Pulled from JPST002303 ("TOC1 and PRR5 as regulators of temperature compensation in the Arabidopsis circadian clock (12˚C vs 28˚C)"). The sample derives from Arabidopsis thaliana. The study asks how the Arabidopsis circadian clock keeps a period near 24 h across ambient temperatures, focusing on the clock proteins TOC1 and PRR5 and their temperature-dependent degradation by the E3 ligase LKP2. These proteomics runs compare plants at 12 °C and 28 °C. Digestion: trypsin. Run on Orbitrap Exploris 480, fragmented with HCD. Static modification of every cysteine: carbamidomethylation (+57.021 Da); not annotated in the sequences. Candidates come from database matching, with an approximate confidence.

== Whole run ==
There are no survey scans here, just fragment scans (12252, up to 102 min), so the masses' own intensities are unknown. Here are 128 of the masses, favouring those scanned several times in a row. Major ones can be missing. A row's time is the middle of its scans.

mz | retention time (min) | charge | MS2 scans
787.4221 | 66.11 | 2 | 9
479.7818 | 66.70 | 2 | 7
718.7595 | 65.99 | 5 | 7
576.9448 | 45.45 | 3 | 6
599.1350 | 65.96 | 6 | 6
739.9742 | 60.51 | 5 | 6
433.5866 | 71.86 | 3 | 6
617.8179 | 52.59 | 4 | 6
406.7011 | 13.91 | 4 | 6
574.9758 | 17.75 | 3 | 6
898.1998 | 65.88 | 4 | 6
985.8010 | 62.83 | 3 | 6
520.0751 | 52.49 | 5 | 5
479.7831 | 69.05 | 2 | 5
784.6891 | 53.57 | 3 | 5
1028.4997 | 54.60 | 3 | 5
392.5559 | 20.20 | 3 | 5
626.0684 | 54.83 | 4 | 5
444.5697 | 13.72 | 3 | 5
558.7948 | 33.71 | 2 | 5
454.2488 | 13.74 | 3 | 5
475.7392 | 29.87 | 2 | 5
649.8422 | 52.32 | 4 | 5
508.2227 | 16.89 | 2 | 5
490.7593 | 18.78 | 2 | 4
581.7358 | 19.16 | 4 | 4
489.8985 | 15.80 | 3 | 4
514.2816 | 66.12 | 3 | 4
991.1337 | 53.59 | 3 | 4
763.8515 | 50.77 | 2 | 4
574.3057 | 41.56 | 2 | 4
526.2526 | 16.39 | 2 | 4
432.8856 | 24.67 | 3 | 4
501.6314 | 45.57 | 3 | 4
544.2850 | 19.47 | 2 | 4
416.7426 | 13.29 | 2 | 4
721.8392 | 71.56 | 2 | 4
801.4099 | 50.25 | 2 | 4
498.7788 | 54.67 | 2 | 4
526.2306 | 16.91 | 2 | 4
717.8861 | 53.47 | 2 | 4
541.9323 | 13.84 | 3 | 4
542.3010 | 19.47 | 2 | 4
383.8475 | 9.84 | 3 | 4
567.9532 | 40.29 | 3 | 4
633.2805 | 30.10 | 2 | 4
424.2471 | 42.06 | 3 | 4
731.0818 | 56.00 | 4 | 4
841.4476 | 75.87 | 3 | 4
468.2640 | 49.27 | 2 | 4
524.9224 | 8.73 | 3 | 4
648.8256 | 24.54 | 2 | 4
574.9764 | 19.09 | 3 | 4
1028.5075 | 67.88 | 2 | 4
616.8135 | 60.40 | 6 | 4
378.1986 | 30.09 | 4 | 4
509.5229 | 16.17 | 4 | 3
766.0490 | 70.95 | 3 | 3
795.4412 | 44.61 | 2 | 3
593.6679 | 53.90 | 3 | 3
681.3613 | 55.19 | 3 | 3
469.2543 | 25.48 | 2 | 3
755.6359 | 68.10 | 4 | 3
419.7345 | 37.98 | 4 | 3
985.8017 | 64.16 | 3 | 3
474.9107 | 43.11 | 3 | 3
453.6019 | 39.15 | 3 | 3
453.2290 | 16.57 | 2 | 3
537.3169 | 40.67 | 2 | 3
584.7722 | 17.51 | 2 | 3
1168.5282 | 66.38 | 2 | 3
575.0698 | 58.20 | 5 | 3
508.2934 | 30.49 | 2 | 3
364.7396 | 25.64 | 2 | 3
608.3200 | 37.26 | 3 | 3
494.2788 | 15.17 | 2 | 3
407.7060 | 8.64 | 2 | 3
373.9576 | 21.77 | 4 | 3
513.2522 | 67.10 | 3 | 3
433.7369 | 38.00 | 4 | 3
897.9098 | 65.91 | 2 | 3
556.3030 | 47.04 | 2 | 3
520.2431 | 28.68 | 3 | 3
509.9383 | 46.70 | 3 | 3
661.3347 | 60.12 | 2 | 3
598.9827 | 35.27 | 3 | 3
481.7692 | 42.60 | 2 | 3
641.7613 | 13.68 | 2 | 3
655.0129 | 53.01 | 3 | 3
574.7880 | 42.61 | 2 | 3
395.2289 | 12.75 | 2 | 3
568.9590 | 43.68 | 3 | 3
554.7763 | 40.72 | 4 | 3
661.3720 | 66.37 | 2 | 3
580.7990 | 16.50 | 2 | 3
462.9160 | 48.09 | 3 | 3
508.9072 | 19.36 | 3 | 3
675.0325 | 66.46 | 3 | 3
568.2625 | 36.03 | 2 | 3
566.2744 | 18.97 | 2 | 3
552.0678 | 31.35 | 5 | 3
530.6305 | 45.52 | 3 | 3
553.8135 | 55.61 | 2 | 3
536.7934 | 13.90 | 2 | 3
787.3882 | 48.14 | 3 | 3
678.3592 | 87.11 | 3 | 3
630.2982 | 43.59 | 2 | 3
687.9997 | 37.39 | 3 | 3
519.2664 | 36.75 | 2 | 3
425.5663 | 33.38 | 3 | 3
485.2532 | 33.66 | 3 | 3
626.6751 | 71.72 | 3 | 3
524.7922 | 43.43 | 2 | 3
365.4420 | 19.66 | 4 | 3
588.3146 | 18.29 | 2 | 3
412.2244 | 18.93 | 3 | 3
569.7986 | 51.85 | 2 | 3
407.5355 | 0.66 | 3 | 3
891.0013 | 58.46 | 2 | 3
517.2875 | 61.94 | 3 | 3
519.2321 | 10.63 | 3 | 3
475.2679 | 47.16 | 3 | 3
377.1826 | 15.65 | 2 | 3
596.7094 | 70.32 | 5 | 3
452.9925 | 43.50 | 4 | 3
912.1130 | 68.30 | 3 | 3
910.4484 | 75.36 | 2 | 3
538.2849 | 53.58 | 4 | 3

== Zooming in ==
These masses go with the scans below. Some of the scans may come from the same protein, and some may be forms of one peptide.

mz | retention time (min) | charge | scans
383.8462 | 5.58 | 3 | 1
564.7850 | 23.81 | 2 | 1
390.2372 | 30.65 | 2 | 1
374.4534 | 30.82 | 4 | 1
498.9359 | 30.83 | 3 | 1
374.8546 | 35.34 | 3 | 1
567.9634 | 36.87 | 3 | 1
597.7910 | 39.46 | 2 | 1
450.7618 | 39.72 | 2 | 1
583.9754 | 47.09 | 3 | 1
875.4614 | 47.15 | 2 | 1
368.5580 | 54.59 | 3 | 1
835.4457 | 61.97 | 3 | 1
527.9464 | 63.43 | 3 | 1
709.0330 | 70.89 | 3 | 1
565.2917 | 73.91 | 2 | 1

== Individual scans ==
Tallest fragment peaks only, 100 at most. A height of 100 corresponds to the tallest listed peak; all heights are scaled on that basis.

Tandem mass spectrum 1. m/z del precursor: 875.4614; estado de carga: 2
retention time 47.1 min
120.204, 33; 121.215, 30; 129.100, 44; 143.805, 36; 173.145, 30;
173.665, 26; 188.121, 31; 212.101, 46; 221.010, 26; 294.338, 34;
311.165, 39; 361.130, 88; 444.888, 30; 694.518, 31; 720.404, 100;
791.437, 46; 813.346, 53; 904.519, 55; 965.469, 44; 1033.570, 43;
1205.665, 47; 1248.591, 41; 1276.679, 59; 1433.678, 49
Assignment: SASDIATAELAPTHPIR
Confidence: 0.90
Other candidates: -
From: 14-3-3-like protein GF14 psi (GRF3, P42644)
Peak annotations: 361.13 = b(4) | 720.40 = y(6) | 791.44 = y(7) | 904.52 = y(8) | 1033.57 = y(9) | 1205.67 = y(11) | 1276.68 = y(12)

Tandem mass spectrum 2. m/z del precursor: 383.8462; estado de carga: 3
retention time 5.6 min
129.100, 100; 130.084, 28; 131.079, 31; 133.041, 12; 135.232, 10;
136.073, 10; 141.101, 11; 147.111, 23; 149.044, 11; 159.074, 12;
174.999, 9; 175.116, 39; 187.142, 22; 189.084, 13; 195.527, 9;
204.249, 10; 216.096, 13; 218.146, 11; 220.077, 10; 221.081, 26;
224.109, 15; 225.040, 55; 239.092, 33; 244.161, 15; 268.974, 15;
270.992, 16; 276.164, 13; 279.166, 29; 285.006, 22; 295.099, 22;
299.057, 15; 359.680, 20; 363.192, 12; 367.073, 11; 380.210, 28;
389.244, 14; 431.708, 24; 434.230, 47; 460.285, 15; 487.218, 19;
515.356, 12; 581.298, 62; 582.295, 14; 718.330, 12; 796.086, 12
Assignment: ASESGHFASTR
Confidence: 0.99
Other candidates: -
From: TIC-like protein (TKL, F4J0W8)
Peak annotations: 131.08 = a(2) | 159.07 = b(2) | 175.12 = y(1) | 276.16 = y(2) | 359.68 = y(6)^2+ | 363.19 = y(3) | 431.71 = y(8)^2+ | 434.23 = y(4) | 487.22 = y(9)-18^2+ | 581.30 = y(5)

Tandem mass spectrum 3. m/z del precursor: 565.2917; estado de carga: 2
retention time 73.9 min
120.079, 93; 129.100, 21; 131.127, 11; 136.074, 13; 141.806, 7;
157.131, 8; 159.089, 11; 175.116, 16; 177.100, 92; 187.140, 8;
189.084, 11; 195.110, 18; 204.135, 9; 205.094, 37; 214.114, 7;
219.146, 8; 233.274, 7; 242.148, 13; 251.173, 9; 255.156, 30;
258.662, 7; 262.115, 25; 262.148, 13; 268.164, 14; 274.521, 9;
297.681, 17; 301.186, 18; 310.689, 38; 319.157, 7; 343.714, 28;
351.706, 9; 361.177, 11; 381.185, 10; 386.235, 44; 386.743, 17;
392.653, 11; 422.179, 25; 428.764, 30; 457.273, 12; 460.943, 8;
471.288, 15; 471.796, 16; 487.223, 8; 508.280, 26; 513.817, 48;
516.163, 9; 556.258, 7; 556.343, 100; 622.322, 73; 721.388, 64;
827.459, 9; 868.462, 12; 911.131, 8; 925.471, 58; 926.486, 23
Assignment: GFGFVNFVSR
Confidence: 0.99
Other candidates: -
From: Eukaryotic translation initiation factor 3 subunit G (AT9943_LOCUS10712, A0A7G2EKT1)
Peak annotations: 120.08 = imm. F | 175.12 = y(1) | 177.10 = a(2) | 205.09 = b(2) | 214.11 = internal-VN | 262.12 = b(3) | 262.15 = y(2) | 508.28 = y(4) | 622.32 = y(5) | 721.39 = y(6) | 868.46 = y(7) | 925.47 = y(8)

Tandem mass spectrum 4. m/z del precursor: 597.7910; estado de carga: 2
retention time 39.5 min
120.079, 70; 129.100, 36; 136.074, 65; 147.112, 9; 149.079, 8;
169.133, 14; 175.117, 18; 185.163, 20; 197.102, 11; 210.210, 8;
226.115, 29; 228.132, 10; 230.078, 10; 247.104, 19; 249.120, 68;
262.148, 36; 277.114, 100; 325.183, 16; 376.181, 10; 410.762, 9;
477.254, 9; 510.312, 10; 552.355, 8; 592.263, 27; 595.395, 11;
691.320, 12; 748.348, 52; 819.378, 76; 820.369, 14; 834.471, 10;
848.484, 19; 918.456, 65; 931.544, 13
Assignment: FEVAGVNTDSR
Confidence: 0.99
Other candidates: -
From: TIC-like protein (TKL, F4J0W8)
Peak annotations: 120.08 = imm. F | 175.12 = y(1) | 228.13 = internal-VAG | 249.12 = a(2) | 262.15 = y(2) | 277.11 = b(2) | 376.18 = b(3) | 592.26 = y(5) | 691.32 = y(6) | 748.35 = y(7) | 819.38 = y(8) | 918.46 = y(9)

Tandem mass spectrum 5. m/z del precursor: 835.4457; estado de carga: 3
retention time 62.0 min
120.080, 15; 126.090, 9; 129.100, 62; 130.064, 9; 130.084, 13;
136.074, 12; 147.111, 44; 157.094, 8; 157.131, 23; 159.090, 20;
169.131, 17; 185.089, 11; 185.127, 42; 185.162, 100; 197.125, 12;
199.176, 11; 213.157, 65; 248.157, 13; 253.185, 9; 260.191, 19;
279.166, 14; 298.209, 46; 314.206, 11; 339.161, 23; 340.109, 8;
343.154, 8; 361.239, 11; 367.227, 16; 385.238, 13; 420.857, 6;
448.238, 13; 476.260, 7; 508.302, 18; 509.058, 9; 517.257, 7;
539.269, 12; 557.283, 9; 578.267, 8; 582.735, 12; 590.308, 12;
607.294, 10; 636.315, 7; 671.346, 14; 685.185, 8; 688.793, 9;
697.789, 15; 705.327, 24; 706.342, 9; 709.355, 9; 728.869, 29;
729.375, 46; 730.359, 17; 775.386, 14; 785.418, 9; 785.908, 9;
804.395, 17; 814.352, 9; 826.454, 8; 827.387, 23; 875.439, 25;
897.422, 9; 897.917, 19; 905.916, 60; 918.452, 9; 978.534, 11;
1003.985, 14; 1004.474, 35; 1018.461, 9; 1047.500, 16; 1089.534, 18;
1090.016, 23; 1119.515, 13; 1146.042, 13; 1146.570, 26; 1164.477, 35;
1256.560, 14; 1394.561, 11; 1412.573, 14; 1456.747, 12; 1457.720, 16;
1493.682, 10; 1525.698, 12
Assignment: ALLLSPVPLSQEHTENPASGSTQK
Confidence: 0.90
Other candidates: -
From: TIC-like protein (TKL, F4J0W8)
Peak annotations: 129.10 = y(1)-18 | 130.08 = y(1)-17 | 147.11 = y(1) | 157.13 = a(2) | 185.13 = b(2) | 298.21 = b(3) | 314.21 = internal-LLS | 607.29 = y(6) | 775.39 = y(8) | 897.42 = y(17)-17^2+ | 905.92 = y(17)^2+ | 1003.99 = y(19)^2+ | 1018.46 = y(10) | 1047.50 = y(20)^2+ | 1119.52 = y(11) | 1256.56 = y(12)

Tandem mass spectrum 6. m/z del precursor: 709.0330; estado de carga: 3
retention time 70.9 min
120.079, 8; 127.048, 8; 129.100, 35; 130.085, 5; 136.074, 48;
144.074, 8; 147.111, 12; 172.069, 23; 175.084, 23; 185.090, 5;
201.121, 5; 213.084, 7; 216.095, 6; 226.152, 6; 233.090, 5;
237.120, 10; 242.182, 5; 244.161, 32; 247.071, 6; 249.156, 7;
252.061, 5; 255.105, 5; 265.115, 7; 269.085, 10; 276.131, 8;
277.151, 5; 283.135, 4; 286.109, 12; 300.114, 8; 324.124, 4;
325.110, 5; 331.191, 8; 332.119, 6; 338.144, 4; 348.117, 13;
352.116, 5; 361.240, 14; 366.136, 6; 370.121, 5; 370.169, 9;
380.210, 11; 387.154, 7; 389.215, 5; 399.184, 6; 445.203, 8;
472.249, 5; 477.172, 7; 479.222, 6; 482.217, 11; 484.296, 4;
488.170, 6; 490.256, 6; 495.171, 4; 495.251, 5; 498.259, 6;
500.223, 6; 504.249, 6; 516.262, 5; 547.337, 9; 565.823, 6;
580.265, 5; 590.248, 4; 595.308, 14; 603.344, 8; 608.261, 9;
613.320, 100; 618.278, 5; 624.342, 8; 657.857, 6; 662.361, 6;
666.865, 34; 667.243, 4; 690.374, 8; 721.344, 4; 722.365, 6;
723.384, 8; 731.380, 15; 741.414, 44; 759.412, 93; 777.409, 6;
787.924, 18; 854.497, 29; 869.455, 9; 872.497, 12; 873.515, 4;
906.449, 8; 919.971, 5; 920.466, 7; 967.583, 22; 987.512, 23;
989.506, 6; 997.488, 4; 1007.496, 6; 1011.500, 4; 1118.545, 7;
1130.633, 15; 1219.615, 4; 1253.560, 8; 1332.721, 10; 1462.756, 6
Assignment: M[+15.9949]KTILSSETMDIPDSVTIK
Confidence: 0.99
Other candidates: -
From: Large ribosomal subunit protein uL6z/uL6y (RPL9B, P49209)
Peak annotations: 129.10 = y(1)-18 | 130.09 = y(1)-17 | 147.11 = y(1) | 237.12 = b(4)-17^2+ | 242.18 = y(2)-18 | 276.13 = b(2) | 300.11 = internal-PDS | 348.12 = internal-TMD | 361.24 = y(3) | 380.21 = y(7)^2+ | 399.18 = internal-PDSV | 472.25 = b(4)-18 | 490.26 = b(4) | 495.25 = b(9)-18^2+ | 504.25 = b(9)^2+ | 547.34 = y(5) | 603.34 = b(5) | 618.28 = b(11)-18^2+ | 662.36 = y(6) | 690.37 = b(6) | 741.41 = y(7)-18 | 759.41 = y(7) | 777.41 = b(7) | 854.50 = y(8)-18 | 872.50 = y(8) | 906.45 = b(8) | 987.51 = y(9) | 989.51 = y(18)^2+ | 1007.50 = b(9) | 1118.55 = y(10) | 1219.62 = y(11) | 1253.56 = b(11)

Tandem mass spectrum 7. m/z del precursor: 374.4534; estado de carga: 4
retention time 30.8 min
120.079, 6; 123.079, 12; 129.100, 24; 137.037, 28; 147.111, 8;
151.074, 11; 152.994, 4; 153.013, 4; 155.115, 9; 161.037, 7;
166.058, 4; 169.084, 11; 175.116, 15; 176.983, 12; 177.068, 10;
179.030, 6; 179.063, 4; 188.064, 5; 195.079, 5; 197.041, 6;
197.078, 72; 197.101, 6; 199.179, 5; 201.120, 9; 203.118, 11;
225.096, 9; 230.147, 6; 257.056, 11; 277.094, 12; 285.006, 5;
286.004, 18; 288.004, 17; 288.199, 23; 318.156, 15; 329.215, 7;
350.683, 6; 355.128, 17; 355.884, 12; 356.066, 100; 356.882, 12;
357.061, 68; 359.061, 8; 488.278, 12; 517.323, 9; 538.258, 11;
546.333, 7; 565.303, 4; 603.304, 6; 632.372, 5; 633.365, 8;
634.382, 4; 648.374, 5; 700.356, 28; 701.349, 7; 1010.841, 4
Assignment: TKVELSHPDAELR
Confidence: 0.90
Other candidates: -
From: Ubiquitin C-terminal hydrolase 12 (UBP12, Q9FPT1)
Peak annotations: 175.12 = y(1) | 230.15 = b(2) | 288.20 = y(2) | 329.22 = b(3) | 350.68 = y(6)^2+ | 488.28 = y(4) | 603.30 = y(5) | 700.36 = y(6)

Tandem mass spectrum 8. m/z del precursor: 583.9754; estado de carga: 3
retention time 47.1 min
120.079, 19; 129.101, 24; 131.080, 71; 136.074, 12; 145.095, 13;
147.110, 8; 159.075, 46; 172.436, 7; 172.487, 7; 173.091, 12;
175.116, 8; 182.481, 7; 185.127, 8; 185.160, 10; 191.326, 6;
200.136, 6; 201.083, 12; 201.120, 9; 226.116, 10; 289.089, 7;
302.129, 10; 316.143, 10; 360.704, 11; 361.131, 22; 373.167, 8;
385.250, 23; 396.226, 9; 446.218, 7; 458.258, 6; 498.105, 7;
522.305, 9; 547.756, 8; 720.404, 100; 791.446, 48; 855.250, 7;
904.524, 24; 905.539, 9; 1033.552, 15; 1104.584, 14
The same neutral mass as scan 1, at another charge and at about the same time. The peaks in common include that scan's b(4), y(6), y(7), y(8) and y(9).
Assignment: SASDIATAELAPTHPIR
Confidence: 0.99
Other candidates: -
From: 14-3-3-like protein GF14 psi (GRF3, P42644)
Peak annotations: 131.08 = a(2) | 145.10 = internal-AT-28 | 159.08 = b(2) | 173.09 = internal-AT | 175.12 = y(1) | 185.13 = internal-IA | 201.08 = internal-AE | 302.13 = internal-TAE | 316.14 = internal-SDI | 360.70 = y(6)^2+ | 361.13 = b(4) | 373.17 = internal-ATAE | 385.25 = y(3) | 396.23 = y(7)^2+ | 522.31 = y(4) | 720.40 = y(6) | 791.45 = y(7) | 904.52 = y(8) | 1033.55 = y(9) | 1104.58 = y(10)

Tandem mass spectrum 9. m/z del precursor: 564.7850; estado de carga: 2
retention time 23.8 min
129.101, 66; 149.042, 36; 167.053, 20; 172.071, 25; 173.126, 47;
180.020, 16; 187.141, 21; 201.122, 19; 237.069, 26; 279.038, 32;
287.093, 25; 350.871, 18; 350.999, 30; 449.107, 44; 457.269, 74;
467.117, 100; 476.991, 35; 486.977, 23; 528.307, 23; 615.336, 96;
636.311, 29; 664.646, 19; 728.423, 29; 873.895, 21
Assignment: NGDNISAPNVK
Confidence: 0.99
Other candidates: -
From: TIC-like protein (TKL, F4J0W8)
Peak annotations: 129.10 = y(1)-18 | 172.07 = b(2) | 287.09 = b(3) | 457.27 = y(4) | 528.31 = y(5) | 615.34 = y(6) | 728.42 = y(7)

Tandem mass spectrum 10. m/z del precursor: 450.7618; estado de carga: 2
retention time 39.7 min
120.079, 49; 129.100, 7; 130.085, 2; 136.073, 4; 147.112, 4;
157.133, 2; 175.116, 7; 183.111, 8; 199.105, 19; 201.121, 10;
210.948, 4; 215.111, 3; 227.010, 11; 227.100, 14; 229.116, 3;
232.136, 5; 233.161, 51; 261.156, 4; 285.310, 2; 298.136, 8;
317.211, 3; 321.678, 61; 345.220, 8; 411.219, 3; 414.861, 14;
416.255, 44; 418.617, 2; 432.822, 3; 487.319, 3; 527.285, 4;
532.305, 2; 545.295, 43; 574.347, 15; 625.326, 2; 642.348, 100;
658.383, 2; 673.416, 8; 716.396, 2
Assignment: no confident match

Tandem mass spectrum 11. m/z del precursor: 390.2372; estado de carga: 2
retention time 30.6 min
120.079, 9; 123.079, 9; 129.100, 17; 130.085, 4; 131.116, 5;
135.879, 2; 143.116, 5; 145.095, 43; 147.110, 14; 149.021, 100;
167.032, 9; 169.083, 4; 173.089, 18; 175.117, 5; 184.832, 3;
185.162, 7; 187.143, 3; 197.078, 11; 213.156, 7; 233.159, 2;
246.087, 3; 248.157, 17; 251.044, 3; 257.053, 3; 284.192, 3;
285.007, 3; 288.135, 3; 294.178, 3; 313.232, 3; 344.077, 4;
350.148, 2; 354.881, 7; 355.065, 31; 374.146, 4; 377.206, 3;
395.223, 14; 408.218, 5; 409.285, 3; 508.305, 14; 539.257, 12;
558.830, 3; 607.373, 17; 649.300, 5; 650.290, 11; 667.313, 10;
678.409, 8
Assignment: TAVLFTK
Confidence: 0.99
Other candidates: -
From: N-terminal acetyltransferase A complex auxiliary subunit NAA15 (NAA15, Q8VZM1)
Peak annotations: 120.08 = imm. F | 129.10 = y(1)-18 | 130.09 = y(1)-17 | 145.10 = a(2) | 147.11 = y(1) | 173.09 = b(2) | 248.16 = y(2) | 284.19 = internal-AVL | 395.22 = y(3) | 508.31 = y(4) | 607.37 = y(5) | 678.41 = y(6)

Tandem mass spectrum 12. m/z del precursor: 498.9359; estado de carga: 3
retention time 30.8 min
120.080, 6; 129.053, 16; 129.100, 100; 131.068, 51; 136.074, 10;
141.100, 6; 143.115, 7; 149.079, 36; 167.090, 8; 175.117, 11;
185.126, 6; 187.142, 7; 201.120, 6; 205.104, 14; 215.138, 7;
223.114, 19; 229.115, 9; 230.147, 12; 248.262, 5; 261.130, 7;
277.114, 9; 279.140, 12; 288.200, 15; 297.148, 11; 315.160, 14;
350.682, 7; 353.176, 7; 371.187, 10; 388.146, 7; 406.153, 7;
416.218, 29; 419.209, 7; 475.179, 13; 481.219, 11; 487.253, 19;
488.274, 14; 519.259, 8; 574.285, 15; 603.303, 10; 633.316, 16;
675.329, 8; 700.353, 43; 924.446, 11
Same neutral mass as scan 7, in a different charge state and at about the same time. Recurring here: scan 7's b(2), y(1), y(2), y(4), y(5), y(6) and y(6)^2+.
Assignment: TKVELSHPDAELR
Confidence: 0.99
Other candidates: -
From: Ubiquitin C-terminal hydrolase 12 (UBP12, Q9FPT1)
Peak annotations: 175.12 = y(1) | 230.15 = b(2) | 288.20 = y(2) | 350.68 = y(6)^2+ | 419.21 = y(7)^2+ | 488.27 = y(4) | 603.30 = y(5) | 633.32 = y(11)^2+ | 700.35 = y(6) | 924.45 = y(8)

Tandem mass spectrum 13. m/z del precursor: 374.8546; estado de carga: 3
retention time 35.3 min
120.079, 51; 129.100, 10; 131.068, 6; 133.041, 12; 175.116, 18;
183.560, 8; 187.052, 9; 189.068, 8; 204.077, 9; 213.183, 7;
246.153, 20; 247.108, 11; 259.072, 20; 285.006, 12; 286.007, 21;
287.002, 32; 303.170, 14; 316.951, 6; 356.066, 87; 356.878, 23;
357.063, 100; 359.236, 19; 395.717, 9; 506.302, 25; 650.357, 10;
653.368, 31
Assignment: CATHFFIAR
Confidence: 0.99
Other candidates: -
From: TIC-like protein (TKL, F4J0W8)
Peak annotations: 120.08 = imm. F | 133.04 = a(1) | 175.12 = y(1) | 204.08 = a(2) | 246.15 = y(2) | 359.24 = y(3) | 395.72 = y(6)^2+ | 506.30 = y(4) | 653.37 = y(5)

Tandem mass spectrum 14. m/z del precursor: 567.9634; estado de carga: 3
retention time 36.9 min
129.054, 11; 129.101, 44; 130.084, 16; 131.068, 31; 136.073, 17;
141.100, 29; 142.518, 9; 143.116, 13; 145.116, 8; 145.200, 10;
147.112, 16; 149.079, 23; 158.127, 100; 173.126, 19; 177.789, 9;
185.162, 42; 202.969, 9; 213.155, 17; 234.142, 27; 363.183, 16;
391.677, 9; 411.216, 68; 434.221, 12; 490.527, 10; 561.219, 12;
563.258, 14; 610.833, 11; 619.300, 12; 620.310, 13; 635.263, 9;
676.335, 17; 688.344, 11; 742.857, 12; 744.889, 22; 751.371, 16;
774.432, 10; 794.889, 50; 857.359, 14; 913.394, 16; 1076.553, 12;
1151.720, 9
Assignment: ISQDRLNQALEAESK
Confidence: 0.99
Other candidates: -
From: Myosin-6 (XI-2, Q9LKB9)
Peak annotations: 129.10 = y(1)-18 | 130.08 = y(1)-17 | 147.11 = y(1) | 173.13 = a(2) | 234.14 = y(2) | 363.18 = y(3) | 434.22 = y(4) | 563.26 = y(5) | 676.34 = y(6) | 742.86 = y(13)-17^2+ | 751.37 = y(13)^2+ | 794.89 = y(14)^2+

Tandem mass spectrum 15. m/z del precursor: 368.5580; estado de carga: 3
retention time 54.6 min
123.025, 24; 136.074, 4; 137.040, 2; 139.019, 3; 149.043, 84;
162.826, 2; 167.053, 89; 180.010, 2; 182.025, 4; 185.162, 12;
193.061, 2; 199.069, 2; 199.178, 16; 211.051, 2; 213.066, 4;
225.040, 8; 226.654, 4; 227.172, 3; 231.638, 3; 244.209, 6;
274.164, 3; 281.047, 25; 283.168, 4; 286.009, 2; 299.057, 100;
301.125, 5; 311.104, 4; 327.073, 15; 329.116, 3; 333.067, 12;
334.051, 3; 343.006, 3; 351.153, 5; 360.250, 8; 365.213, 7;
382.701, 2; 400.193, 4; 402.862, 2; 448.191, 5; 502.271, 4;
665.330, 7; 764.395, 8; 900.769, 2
Assignment: LILVYHFAK
Confidence: 0.90
Other candidates: -
From: Ubiquitin C-terminal hydrolase 12 (UBP12, Q9FPT1)
Peak annotations: 136.07 = imm. Y | 199.18 = a(2) | 227.17 = b(2) | 365.21 = y(3) | 382.70 = y(6)^2+ | 502.27 = y(4) | 665.33 = y(5) | 764.40 = y(6)

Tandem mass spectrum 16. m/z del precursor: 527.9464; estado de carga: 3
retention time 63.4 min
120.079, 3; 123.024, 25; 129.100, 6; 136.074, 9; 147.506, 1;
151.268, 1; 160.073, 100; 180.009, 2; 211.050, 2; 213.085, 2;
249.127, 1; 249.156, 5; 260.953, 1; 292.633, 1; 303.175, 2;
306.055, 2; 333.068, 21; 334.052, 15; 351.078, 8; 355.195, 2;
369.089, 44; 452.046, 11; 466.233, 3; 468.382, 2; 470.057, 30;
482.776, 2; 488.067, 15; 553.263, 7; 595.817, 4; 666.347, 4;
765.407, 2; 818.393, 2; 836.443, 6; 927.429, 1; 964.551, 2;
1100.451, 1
Assignment: LYDPEKAVLSYAGR
Confidence: 0.90
Other candidates: -
From: Ubiquitin C-terminal hydrolase 12 (UBP12, Q9FPT1)
Peak annotations: 136.07 = imm. Y | 249.16 = a(2) | 303.18 = y(3) | 466.23 = y(4) | 482.78 = y(9)^2+ | 553.26 = y(5) | 595.82 = y(11)^2+ | 666.35 = y(6) | 765.41 = y(7) | 836.44 = y(8) | 964.55 = y(9)

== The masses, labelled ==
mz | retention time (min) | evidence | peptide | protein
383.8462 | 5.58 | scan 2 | ASESGHFASTR | TKL
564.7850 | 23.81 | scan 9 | NGDNISAPNVK | TKL
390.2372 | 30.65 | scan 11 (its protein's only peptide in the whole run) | TAVLFTK | NAA15 (rests on one peptide)
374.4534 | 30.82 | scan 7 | TKVELSHPDAELR | UBP12
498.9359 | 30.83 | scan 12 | TKVELSHPDAELR | UBP12
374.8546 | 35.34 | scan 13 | CATHFFIAR | TKL
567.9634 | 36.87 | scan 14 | ISQDRLNQALEAESK | XI-2
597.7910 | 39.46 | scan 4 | FEVAGVNTDSR | TKL
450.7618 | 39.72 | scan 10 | unlabelled | -
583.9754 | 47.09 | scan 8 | SASDIATAELAPTHPIR | GRF3
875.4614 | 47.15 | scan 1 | SASDIATAELAPTHPIR | GRF3
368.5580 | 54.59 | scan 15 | LILVYHFAK | UBP12
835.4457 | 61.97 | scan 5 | ALLLSPVPLSQEHTENPASGSTQK | TKL
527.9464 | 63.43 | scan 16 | LYDPEKAVLSYAGR | UBP12
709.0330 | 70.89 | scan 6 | M[+15.9949]KTILSSETMDIPDSVTIK | RPL9B
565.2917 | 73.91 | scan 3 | GFGFVNFVSR | Eukaryotic translation initiation factor 3 subunit G (A0A7G2EKT1)

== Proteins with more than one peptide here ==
- Scans 2, 4, 5, 9 and 13: 5 peptides of TIC-like protein (TKL, F4J0W8). These scans cover residues 438-446, 501-522, 682-692 and 930-953 of its 978 residues.
- Scans 7, 12, 15 and 16: 3 peptides of Ubiquitin C-terminal hydrolase 12 (UBP12, Q9FPT1). These scans cover residues 698-711, 937-949 and 996-1004 of its 1116 residues.